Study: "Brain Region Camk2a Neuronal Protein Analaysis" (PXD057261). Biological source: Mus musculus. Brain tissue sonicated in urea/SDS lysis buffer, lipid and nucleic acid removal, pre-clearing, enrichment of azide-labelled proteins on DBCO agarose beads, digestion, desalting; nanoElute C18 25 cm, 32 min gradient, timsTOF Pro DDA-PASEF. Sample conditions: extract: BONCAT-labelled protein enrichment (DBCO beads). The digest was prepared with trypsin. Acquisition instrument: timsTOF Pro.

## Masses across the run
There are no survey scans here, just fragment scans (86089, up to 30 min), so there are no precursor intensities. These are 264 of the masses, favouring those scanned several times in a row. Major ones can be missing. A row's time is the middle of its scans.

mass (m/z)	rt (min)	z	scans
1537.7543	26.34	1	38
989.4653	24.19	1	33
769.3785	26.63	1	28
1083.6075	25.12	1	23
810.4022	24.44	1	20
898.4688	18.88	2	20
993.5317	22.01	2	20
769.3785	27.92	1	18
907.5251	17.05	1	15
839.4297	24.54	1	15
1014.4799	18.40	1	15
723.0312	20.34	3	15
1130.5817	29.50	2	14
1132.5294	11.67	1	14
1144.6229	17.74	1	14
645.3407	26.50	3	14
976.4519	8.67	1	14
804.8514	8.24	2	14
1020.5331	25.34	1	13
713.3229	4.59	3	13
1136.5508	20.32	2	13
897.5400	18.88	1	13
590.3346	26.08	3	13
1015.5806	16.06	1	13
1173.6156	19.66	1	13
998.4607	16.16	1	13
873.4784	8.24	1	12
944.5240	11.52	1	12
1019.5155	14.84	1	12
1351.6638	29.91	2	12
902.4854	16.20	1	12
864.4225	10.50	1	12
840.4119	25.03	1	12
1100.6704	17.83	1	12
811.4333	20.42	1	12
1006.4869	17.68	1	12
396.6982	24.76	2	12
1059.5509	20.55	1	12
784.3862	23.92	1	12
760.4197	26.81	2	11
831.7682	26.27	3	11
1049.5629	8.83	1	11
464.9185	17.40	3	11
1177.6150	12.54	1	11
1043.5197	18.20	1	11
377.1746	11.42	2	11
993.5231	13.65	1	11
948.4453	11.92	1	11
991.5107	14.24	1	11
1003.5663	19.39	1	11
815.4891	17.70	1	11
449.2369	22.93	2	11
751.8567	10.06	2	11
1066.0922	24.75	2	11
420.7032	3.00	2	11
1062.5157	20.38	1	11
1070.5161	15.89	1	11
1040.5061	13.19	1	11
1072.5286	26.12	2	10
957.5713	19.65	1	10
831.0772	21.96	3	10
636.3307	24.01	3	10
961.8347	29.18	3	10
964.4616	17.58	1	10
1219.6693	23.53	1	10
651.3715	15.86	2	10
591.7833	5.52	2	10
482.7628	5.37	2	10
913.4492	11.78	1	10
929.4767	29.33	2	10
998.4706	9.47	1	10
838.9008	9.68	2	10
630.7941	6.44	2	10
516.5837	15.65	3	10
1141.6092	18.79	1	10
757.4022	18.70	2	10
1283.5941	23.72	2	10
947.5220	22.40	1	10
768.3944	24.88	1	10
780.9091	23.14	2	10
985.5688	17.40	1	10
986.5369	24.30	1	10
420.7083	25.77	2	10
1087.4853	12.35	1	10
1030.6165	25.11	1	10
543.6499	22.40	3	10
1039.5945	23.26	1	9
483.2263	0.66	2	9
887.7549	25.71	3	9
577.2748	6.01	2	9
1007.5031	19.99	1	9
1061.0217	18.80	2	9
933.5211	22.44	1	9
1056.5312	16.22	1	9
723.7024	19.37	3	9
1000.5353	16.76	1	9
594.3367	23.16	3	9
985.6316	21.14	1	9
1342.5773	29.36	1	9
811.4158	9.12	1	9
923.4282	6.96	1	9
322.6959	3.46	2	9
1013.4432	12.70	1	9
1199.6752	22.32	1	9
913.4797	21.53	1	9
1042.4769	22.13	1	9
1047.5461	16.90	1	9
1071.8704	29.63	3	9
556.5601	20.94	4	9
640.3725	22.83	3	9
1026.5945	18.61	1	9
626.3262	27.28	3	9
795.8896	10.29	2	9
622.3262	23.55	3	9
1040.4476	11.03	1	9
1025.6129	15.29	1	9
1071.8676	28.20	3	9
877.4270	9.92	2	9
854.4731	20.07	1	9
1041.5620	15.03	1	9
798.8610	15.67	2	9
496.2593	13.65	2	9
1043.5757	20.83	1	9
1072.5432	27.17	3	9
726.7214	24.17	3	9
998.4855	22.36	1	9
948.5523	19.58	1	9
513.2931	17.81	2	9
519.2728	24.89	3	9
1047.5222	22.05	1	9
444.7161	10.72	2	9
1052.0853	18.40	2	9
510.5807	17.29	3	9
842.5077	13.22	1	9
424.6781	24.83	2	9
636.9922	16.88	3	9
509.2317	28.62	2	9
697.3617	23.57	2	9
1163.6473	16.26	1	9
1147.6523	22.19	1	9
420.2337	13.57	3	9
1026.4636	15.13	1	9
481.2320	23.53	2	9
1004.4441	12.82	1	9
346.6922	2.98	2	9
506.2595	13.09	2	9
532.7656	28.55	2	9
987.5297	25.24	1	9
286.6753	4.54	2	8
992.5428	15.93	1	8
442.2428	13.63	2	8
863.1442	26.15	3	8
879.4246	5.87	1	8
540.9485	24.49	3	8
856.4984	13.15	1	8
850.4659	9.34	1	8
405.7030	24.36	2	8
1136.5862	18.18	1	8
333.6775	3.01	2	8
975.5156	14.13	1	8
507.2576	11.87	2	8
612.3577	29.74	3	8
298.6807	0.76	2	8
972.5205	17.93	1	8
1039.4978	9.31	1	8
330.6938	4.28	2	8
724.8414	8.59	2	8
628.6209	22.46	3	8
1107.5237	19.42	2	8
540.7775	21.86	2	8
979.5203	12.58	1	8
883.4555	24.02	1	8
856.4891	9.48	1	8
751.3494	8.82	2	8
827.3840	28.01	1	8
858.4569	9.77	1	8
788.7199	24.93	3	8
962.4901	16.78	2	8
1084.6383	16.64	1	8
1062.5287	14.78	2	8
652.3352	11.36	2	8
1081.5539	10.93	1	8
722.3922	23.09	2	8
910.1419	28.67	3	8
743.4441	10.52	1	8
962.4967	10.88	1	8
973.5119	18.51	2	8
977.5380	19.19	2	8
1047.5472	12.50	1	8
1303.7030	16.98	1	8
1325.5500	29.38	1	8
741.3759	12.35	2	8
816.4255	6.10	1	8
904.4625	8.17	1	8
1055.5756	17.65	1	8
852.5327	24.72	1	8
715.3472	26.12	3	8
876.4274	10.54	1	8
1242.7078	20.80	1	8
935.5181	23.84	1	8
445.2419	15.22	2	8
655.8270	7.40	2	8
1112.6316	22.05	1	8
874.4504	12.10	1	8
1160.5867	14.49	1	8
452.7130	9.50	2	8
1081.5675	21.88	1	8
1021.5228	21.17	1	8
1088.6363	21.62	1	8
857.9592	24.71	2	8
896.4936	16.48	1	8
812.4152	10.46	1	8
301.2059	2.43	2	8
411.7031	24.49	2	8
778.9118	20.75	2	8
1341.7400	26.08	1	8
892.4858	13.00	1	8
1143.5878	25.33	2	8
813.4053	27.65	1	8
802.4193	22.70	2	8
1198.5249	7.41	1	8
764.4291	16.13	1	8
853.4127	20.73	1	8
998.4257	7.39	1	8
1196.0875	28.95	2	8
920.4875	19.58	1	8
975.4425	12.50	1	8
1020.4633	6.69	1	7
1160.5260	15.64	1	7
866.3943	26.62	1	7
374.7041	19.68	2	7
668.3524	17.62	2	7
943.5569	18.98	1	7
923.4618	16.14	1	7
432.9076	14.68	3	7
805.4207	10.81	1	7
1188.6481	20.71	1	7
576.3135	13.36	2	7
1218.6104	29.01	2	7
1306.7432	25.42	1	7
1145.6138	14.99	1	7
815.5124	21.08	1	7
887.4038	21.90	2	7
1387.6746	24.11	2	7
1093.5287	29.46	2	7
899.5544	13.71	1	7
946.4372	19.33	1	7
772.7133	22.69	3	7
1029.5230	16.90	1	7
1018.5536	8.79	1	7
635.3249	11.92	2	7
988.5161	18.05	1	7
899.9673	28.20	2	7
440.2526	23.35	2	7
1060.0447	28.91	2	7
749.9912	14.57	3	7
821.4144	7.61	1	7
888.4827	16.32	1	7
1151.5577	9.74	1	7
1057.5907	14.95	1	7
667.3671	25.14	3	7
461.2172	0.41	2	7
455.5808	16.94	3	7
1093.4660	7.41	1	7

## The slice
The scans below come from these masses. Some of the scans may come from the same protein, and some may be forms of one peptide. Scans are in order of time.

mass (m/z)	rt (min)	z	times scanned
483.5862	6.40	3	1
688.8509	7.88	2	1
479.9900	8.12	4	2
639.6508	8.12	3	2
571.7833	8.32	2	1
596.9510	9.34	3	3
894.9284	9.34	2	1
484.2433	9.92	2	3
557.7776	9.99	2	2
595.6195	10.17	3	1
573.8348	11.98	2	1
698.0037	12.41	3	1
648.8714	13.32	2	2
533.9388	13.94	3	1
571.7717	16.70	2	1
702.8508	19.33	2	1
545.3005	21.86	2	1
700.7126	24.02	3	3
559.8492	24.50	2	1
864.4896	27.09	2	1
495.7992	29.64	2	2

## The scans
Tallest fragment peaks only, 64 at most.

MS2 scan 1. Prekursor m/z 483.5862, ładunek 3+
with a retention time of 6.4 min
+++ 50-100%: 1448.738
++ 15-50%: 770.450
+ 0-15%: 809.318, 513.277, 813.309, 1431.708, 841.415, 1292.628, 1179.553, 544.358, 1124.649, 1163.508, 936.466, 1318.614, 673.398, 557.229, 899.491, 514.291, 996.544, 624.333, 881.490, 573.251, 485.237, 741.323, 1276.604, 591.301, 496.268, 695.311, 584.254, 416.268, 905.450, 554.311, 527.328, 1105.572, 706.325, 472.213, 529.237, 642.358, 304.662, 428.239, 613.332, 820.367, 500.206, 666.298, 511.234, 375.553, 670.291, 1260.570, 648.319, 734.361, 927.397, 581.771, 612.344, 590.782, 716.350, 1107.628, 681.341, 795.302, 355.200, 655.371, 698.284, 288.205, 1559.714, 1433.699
Match: LRQDVNDYNRR
Est. probability: 90%
From: E3 ubiquitin-protein ligase RNF170 (Rnf170, Q8CBG9)
Peak identities:
1448.738	precursor
513.277	b4
841.415	b7
1179.553	y9
936.466	y7
1318.614	y10-NH3
591.301	y4-NH3
706.325	y5-NH3
304.662	y4^2+
428.239	y3-NH3
820.367	y6-NH3
581.771	y9-NH3^2+
612.344	b5

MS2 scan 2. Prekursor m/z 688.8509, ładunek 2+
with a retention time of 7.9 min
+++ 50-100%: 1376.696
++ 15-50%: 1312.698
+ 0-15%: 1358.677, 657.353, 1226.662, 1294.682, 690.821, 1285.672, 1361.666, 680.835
Match: ELQAM[Oxidation]SEQLRR
Est. probability: 60%
From: Ran-binding protein 9 (Ranbp9, P69566), if the peptide is right
Peak identities:
1376.696	precursor

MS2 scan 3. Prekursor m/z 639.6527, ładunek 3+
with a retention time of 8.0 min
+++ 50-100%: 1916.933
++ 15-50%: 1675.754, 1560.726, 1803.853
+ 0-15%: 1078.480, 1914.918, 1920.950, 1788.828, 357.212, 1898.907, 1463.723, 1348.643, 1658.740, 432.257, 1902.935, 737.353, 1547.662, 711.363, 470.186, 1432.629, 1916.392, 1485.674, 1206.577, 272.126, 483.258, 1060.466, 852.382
Match: no reliable match

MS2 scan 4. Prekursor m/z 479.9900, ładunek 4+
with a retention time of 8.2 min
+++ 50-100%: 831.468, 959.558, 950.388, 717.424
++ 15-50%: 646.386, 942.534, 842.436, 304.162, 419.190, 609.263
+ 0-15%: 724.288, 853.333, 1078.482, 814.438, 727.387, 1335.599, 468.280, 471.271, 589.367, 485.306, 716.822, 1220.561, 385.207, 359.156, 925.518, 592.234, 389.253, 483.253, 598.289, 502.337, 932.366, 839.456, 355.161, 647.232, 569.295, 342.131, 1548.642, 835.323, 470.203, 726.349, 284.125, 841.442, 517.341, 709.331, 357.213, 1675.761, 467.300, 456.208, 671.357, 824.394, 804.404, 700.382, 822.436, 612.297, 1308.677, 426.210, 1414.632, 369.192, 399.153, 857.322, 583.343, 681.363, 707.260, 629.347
Match: KIKDPDAAKPEDW[Trp->Kynurenin]DER
Est. probability: 90%
From: Calreticulin (Calr, P14211)
Peak identities:
950.388	y7
304.162	y2
419.190	y3
609.263	y4
724.288	y5
853.333	y6
1078.482	y8
468.280	b4-NH3
485.306	b4
716.822	y12^2+
1220.561	y10
592.234	y4-NH3
932.366	y7-H2O
839.456	b8
355.161	int(PDAA)
647.232	int(PEDW[Trp->Kynurenin]D)
342.131	int(PED)
835.323	y6-H2O
284.125	int(PDA)
357.213	int(IKD)
1675.761	y14
467.300	b4-H2O
456.208	int(KDPD)
822.436	b8-NH3
1308.677	b12
1414.632	y12-H2O
399.153	int(DPDA)
707.260	y5-NH3

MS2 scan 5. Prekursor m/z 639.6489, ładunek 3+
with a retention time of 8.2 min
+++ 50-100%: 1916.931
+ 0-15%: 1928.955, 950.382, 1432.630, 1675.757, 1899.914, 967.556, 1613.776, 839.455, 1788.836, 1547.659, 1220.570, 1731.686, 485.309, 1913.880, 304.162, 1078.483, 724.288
The same neutral mass as scan 4, in a different charge state and at about the same time. The peaks in common include scan 4's b4, b8, y2, y5, y7, y8 and y14.
Match: KIKDPDAAKPEDW[Trp->Kynurenin]DER
Est. probability: 85%
From: Calreticulin (Calr, P14211)
Peak identities:
1916.931	precursor
950.382	y7
1432.630	y12
1675.757	y14
967.556	b9
1613.776	b14
839.455	b8
1788.836	y15
1547.659	y13
485.309	b4
304.162	y2
1078.483	y8
724.288	y5

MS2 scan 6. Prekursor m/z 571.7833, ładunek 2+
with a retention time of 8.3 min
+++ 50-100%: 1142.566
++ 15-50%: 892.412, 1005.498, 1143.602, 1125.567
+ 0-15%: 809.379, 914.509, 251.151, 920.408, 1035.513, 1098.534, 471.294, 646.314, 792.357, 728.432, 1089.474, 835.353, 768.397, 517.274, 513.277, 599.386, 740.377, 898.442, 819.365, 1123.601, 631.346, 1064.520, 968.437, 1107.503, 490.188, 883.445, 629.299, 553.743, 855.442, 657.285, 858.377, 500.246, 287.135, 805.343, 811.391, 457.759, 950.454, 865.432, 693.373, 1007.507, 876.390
Match: HLT[Dehydrated]YENVER
Est. probability: 90%
From: Ras-related protein Rab-11B (Rab11b, P46638) (or a close relative)
Peak identities:
892.412	y7
1005.498	y8
809.379	y6
251.151	b2
646.314	y5
792.357	y6-NH3
517.274	y4
968.437	b8
500.246	y4-NH3
287.135	y2-NH3

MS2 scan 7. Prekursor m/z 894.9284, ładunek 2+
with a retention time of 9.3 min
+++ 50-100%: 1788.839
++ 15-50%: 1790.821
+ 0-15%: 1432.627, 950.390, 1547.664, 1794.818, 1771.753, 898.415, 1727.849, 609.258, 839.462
Match: IKDPDAAKPEDW[Trp->Kynurenin]DER
Est. probability: 35%
From: Calreticulin (Calr, P14211), if the peptide is right
Peak identities:
1788.839	precursor
1432.627	y12
950.390	y7
1547.664	y13
609.258	y4
839.462	b8

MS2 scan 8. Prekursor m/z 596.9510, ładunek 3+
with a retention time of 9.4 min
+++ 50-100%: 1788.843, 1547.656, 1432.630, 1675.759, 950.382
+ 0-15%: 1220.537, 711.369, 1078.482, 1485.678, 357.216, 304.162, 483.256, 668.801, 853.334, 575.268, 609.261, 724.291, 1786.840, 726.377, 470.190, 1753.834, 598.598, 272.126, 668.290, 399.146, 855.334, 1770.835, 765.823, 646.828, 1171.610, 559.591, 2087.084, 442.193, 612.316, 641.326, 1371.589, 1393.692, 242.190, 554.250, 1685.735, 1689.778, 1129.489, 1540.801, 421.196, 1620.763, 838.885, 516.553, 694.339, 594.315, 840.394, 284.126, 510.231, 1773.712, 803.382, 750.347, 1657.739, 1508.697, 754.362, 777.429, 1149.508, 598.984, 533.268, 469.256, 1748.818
Against scan 5, this peptide measures about 128.09 Da lighter. Recurring here: that scan's y2, y5, y7, y8, y12, y13 and y14. Moved by the same mass: scan 5's b4 to 357.216 (b3 here), b8 to 711.369 (b7 here), b14 to 1485.678 (b13 here).
Match: IKDPDAAKPEDW[Trp->Kynurenin]DER
Est. probability: 90%
From: Calreticulin (Calr, P14211)
Peak identities:
1788.843	precursor
1547.656	y13
1432.630	y12
1675.759	y14
950.382	y7
1220.537	y10
711.369	b7
1078.482	y8
1485.678	b13
357.216	b3
304.162	y2
483.256	int(PDAAK)
853.334	y6
575.268	y9^2+
609.261	y4
724.291	y5
668.290	y11^2+
765.823	y13-NH3^2+
242.190	b2
694.339	b7-NH3
284.126	int(PDA)
1657.739	y14-H2O
1149.508	y9

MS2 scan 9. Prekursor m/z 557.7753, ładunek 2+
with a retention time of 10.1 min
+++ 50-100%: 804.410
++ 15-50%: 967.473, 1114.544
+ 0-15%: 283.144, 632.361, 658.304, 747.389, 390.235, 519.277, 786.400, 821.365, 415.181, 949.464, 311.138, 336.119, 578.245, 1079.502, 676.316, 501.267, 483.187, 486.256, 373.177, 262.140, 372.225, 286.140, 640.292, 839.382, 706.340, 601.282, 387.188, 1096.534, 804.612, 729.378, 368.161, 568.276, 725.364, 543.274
Match: FYGDLEKDK
Est. probability: 99%
From: Calreticulin (Calr, P14211)
Peak identities:
804.410	y7
967.473	y8
1114.544	precursor
283.144	a2
632.361	y5
747.389	y6
390.235	y3
519.277	y4
786.400	y7-H2O
415.181	int(GDLE)
949.464	y8-H2O
311.138	b2
336.119	int(YGD)
501.267	y4-H2O
483.187	b4
486.256	int(DLEK)
262.140	y2
372.225	y3-H2O
286.140	int(GDL)
729.378	y6-H2O
368.161	b3

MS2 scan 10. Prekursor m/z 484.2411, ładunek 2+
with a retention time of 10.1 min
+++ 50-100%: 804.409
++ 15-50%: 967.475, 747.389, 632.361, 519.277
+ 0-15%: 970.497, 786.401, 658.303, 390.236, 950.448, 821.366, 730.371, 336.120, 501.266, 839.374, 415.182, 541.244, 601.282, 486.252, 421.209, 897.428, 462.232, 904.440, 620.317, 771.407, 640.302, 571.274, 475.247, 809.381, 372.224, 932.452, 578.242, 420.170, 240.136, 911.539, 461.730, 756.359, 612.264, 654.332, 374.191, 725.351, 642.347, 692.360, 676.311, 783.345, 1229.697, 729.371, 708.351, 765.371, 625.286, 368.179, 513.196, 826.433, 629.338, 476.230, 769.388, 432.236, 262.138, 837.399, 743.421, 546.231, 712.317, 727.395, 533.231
Compared with scan 9, this peptide measures about 147.07 Da lighter. The peaks in common include that scan's y2, y3, y4, y5, y6 and y7. Moved by the same mass: that scan's b4 to 336.120 (b3 here).
Match: YGDLEKDK
Est. probability: 99%
From: Calreticulin (Calr, P14211)
Peak identities:
804.409	y7
967.475	precursor
747.389	y6
632.361	y5
519.277	y4
786.401	y7-H2O
390.236	y3
821.366	b7
730.371	y6-NH3
336.120	b3
501.266	y4-H2O
415.182	int(GDLE)
486.252	int(DLEK)
372.224	y3-H2O
578.242	b5
374.191	y6^2+
729.371	y6-H2O
262.138	y2

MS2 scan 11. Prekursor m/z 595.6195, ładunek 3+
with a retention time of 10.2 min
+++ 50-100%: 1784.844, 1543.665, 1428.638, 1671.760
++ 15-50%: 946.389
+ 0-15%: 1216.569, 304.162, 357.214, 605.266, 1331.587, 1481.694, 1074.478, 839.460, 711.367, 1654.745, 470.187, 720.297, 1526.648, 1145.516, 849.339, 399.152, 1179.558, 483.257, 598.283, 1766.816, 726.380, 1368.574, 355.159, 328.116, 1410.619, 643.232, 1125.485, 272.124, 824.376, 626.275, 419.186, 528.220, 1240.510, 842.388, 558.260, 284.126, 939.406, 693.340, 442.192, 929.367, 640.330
Compared with scan 8, this peptide measures about 3.99 Da lighter. Shared peaks include scan 8's b3, b7 and y2. Moved by the same mass: scan 8's b13 to 1481.694, y4 to 605.266, y5 to 720.297, y6 to 849.339, y7 to 946.389.
Match: IKDPDAAKPEDWDER
Est. probability: 99%
From: Calreticulin (Calr, P14211)
Peak identities:
1784.844	precursor
1543.665	y13
1428.638	y12
1671.760	y14
946.389	y7
1216.569	y10
304.162	y2
357.214	b3
605.266	y4
1331.587	y11
1481.694	b13
1074.478	y8
839.460	b8
711.367	b7
1654.745	y14-NH3
720.297	y5
1526.648	y13-NH3
1145.516	y9
849.339	y6
399.152	int(DPDA)
483.257	int(PDAAK)
355.159	int(PDAA)
328.116	int(DPD)
1410.619	y12-H2O
643.232	int(PEDWD)
419.186	y3
284.126	int(PDA)
929.367	y7-NH3
640.330	b6

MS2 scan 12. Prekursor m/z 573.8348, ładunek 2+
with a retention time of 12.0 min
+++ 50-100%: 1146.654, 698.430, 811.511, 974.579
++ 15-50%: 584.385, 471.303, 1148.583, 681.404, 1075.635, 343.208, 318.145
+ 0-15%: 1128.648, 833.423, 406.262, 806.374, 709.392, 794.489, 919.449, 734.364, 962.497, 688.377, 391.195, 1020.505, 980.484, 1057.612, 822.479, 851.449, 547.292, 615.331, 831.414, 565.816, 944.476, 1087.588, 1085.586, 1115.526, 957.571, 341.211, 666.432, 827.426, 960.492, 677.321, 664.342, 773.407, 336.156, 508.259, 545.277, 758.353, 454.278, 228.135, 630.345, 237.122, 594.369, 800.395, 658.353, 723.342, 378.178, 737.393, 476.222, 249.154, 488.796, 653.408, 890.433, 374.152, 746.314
Match: ATYINLKPAR
Est. probability: 99%
From: CUE domain-containing protein 2 (Cuedc2, Q9CXX9)
Peak identities:
1146.654	precursor
698.430	y6
811.511	y7
974.579	y8
584.385	y5
471.303	y4
681.404	y6-NH3
1075.635	y9
343.208	y3
318.145	b3-H2O
406.262	y7^2+
794.489	y7-NH3
391.195	int(YIN)
1057.612	y9-H2O
341.211	y6-NH3^2+
336.156	b3
545.277	b5-H2O
454.278	y4-NH3
228.135	int(IN)
658.353	b6-H2O

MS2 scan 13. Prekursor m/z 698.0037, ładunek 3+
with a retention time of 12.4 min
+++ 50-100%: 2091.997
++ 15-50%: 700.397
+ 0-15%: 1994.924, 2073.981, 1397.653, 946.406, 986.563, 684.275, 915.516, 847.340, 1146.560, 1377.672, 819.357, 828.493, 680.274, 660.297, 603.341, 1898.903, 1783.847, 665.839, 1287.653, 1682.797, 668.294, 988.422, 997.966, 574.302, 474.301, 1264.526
Match: PPNTNC[Carbamidomethyl]YVC[Carbamidomethyl]ASKPEVTVR
Est. probability: 99%
From: SUMO-activating enzyme subunit 2 (Uba2, Q9Z1F9)
Peak identities:
2091.997	precursor
700.397	y6
1994.924	y17
946.406	b8
986.563	y9
684.275	b6
915.516	y8
847.340	b7
828.493	y7
603.341	y5
1783.847	y15
1682.797	y14
997.966	y17^2+
474.301	y4
1264.526	b11

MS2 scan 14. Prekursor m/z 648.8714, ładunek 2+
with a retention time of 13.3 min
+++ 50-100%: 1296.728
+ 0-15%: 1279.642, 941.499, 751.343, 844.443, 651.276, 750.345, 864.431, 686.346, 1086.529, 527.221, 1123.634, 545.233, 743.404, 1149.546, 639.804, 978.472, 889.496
Match: RNPVVTQLVDR
Est. probability: 60%
From: Carboxypeptidase D (Cpd, O89001), if the peptide is right
Peak identities: no assignments

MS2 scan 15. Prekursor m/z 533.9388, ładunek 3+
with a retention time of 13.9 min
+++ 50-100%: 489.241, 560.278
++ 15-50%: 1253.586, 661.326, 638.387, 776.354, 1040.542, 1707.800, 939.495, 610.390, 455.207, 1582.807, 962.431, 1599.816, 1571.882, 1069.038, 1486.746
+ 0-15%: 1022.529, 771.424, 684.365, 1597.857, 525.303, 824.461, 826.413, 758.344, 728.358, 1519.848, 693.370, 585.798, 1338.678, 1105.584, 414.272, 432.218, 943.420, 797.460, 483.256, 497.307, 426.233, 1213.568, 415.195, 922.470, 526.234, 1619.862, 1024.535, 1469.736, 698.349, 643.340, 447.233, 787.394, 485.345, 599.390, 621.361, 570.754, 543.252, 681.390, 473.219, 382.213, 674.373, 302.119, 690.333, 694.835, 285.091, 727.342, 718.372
Match: TIKAQ[Ammonia-loss]IWDTAGQER
Est. probability: 75%
From: Ras-related protein Rab-11B (Rab11b, P46638) (or a close relative), if the peptide is right
Peak identities:
489.241	y4
560.278	y5
661.326	y6
638.387	b6
776.354	y7
1040.542	b9
939.495	b8
610.390	a6
962.431	y8
1599.816	precursor
1022.529	b9-H2O
525.303	b5
824.461	b7
758.344	y7-H2O
414.272	b4
432.218	y3
497.307	a5
415.195	y3-NH3
922.470	b8-NH3
621.361	b6-NH3
543.252	y5-NH3

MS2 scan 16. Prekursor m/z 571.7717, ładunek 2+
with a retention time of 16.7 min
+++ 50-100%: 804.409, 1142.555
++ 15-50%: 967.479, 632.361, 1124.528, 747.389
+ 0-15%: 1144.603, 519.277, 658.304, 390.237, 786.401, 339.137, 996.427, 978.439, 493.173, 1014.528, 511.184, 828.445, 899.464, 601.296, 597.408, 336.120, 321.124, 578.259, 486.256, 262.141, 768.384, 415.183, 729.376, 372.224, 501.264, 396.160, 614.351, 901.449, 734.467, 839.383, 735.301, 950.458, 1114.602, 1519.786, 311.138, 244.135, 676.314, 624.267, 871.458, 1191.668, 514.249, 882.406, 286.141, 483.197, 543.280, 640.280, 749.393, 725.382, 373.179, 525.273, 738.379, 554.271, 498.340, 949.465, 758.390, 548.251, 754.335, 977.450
Relative to scan 9, the neutral mass is about 27.99 Da heavier. Shared peaks include scan 9's y2, y3, y4, y5, y6, y7 and y8. Moved by the same mass: that scan's b2 to 339.137, b3 to 396.160, b4 to 511.184.
Match: [Formyl]-FYGDLEKDK
Est. probability: 75%
From: Calreticulin (Calr, P14211), if the peptide is right
Peak identities:
804.409	y7
967.479	y8
632.361	y5
747.389	y6
519.277	y4
390.237	y3
786.401	y7-H2O
339.137	b2
996.427	b8
978.439	b8-H2O
493.173	b4-H2O
511.184	b4
336.120	int(YGD)
321.124	b2-H2O
486.256	int(DLEK)
262.141	y2
415.183	int(GDLE)
729.376	y6-H2O
372.224	y3-H2O
501.264	y4-H2O
396.160	b3
614.351	y5-H2O
735.301	b6-H2O
950.458	y8-NH3
311.138	a2
624.267	b5
286.141	int(GDL)
949.465	y8-H2O

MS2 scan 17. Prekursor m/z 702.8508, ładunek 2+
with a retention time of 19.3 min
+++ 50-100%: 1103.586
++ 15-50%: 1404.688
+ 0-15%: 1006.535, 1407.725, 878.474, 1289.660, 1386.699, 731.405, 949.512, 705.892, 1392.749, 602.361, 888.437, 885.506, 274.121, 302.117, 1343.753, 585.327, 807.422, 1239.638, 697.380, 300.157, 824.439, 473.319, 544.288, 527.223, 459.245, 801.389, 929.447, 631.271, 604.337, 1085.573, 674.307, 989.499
Match: DWPGAFEEGLKR
Est. probability: 99%
From: PEX5-related protein (Pex5l, Q8C437)
Peak identities:
1103.586	y10
1404.688	precursor
1006.535	y9
878.474	y7
1289.660	y11
731.405	y6
949.512	y8
602.361	y5
274.121	a2
302.117	b2
585.327	y5-NH3
300.157	int(EGL)
473.319	y4
527.223	b5
631.271	int(PGAFEE)
1085.573	y10-H2O
989.499	y9-NH3

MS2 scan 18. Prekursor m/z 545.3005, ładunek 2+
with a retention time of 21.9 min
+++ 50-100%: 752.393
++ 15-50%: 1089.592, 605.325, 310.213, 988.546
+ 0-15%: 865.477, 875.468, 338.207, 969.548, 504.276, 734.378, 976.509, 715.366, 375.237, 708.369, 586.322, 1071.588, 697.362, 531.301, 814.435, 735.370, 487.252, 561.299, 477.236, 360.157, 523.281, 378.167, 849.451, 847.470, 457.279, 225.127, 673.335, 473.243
Match: TNRLTESIR
Est. probability: 65%
From: Probable helicase senataxin (Setx, A2AKX3), if the peptide is right
Peak identities:
1089.592	precursor
605.325	y5
988.546	y8
504.276	y4
715.366	b6
375.237	y3
586.322	b5
697.362	b6-H2O
487.252	y4-NH3

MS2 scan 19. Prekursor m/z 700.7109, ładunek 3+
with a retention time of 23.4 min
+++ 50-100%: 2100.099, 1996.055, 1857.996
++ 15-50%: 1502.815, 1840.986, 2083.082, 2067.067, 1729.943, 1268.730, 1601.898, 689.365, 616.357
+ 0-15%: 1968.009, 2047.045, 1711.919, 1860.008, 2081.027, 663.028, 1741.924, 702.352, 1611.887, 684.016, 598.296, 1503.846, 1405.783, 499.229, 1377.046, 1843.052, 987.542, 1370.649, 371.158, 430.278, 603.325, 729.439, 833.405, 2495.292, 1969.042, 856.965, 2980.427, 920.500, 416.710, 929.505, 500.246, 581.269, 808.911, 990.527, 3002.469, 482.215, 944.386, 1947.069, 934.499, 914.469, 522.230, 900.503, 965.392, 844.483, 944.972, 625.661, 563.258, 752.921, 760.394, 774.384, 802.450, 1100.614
Match: NQQQVPHPAISGNIWAALR
Est. probability: 99%
From: PEX5-related protein (Pex5l, Q8C437)
Peak identities:
2100.099	precursor
1857.996	y17
1502.815	y14
1840.986	y17-NH3
1729.943	y16
1268.730	y12
1601.898	y15
616.357	y5
1711.919	y16-H2O
598.296	b5
1405.783	y13
499.229	b4
987.542	y9
430.278	y4
603.325	int(PHPAIS)
729.439	y6
1969.042	y18-NH3
856.965	y16-NH3^2+
920.500	y17-H2O^2+
416.710	b7^2+
929.505	y17^2+
581.269	b5-NH3
900.503	y8
1100.614	y10

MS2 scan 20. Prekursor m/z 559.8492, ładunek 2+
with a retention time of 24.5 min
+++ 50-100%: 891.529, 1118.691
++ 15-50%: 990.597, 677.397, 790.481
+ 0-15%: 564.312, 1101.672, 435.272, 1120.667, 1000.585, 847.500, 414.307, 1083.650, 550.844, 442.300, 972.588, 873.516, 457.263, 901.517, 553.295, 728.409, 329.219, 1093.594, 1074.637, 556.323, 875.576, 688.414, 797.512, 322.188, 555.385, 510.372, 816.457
Match: KVTILELFR
Est. probability: 99%
From: Solute carrier family 2, facilitated glucose transporter member 1 (Slc2a1, P17809)
Peak identities:
891.529	y7
1118.691	precursor
990.597	y8
677.397	y5
790.481	y6
564.312	y4
435.272	y3
414.307	a4
550.844	precursor-H2O^2+
442.300	b4
972.588	y8-H2O
873.516	y7-H2O
457.263	int(TILE)
329.219	b3
797.512	b7
322.188	y2
555.385	b5

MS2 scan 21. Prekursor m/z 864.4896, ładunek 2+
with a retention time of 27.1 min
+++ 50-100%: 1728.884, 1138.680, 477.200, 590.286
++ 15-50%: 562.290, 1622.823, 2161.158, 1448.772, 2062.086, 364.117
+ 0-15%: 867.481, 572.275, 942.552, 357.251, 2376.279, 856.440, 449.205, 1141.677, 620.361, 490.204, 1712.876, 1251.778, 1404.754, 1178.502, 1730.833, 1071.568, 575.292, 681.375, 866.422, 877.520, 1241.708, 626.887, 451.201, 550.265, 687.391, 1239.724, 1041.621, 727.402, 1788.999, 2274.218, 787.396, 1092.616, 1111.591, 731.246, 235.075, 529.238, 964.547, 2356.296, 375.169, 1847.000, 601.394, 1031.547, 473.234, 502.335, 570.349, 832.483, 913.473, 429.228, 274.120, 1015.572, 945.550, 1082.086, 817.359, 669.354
Match: SM[Oxidation]EILPVGTLNVTLPK
Est. probability: 90%
From: Oxysterol-binding protein-related protein 6 (Osbpl6, Q8BXR9)
Peak identities:
1138.680	y11
477.200	b4
590.286	b5
562.290	a5
364.117	b3
572.275	b5-H2O
942.552	y9
357.251	y3
449.205	a4
1251.778	y12
1041.621	y10
235.075	b2
832.483	precursor-CH4SO^2+

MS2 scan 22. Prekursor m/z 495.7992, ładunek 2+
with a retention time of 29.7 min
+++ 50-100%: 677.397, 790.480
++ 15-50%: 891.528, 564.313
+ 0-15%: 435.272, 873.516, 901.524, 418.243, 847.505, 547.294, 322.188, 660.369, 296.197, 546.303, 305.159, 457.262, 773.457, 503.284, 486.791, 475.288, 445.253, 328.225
Against scan 20, this peptide measures about 128.10 Da lighter. Shared peaks include that scan's y2, y3, y4, y5, y6 and y7.
Match: VTILELFR
Est. probability: 99%
From: Solute carrier family 2, facilitated glucose transporter member 1 (Slc2a1, P17809)
Peak identities:
677.397	y5
790.480	y6
891.528	y7
564.313	y4
435.272	y3
873.516	y7-H2O
418.243	y3-NH3
322.188	y2
660.369	y5-NH3
296.197	b3-H2O
546.303	y4-H2O
305.159	y2-NH3
457.262	int(TILE)
773.457	y6-NH3
503.284	int(LELF)
328.225	int(TIL)

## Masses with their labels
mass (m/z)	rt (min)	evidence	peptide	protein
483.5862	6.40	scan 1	LRQDVNDYNRR	Rnf170
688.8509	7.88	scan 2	ELQAM[Oxidation]SEQLRR (uncertain)	Ranbp9, if the peptide is right
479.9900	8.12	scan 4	KIKDPDAAKPEDW[Trp->Kynurenin]DER	Calr
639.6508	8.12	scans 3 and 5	KIKDPDAAKPEDW[Trp->Kynurenin]DER	Calr
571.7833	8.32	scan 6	HLT[Dehydrated]YENVER	Rab11b (or a close relative)
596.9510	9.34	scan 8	IKDPDAAKPEDW[Trp->Kynurenin]DER	Calr
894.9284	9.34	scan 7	IKDPDAAKPEDW[Trp->Kynurenin]DER (only a guess)	Calr, if the peptide is right
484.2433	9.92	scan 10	YGDLEKDK	Calr
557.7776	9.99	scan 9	FYGDLEKDK	Calr
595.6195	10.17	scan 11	IKDPDAAKPEDWDER	Calr
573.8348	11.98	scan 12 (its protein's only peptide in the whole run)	ATYINLKPAR	Cuedc2 (rests on one peptide)
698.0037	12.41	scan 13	PPNTNC[Carbamidomethyl]YVC[Carbamidomethyl]ASKPEVTVR	Uba2
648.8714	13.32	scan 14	RNPVVTQLVDR (uncertain)	Cpd, if the peptide is right
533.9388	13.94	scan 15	TIKAQ[Ammonia-loss]IWDTAGQER (uncertain)	Rab11b (or a close relative), if the peptide is right
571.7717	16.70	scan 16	[Formyl]-FYGDLEKDK (uncertain)	Calr, if the peptide is right
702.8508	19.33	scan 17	DWPGAFEEGLKR	Pex5l
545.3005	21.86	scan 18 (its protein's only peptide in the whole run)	TNRLTESIR (uncertain)	Setx, if the peptide is right (rests on one peptide)
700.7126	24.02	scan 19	NQQQVPHPAISGNIWAALR	Pex5l
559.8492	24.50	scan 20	KVTILELFR	Slc2a1
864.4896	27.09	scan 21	SM[Oxidation]EILPVGTLNVTLPK	Osbpl6
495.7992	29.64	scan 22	VTILELFR	Slc2a1

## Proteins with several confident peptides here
- Scans 4, 5, 8, 9, 10 and 11: 4 peptides of Calreticulin (Calr, P14211). These scans cover residues 56-64 and 207-222 of its 416 residues. Scans 7 and 16 may belong here too.
- Scans 17 and 19: 2 peptides of PEX5-related protein (Pex5l, Q8C437). These scans cover residues 266-277 and 518-536 of its 567 residues.
- Scans 20 and 22: 2 peptides of Solute carrier family 2, facilitated glucose transporter member 1 (Slc2a1, P17809). These scans cover residues 256-264 of its 492 residues.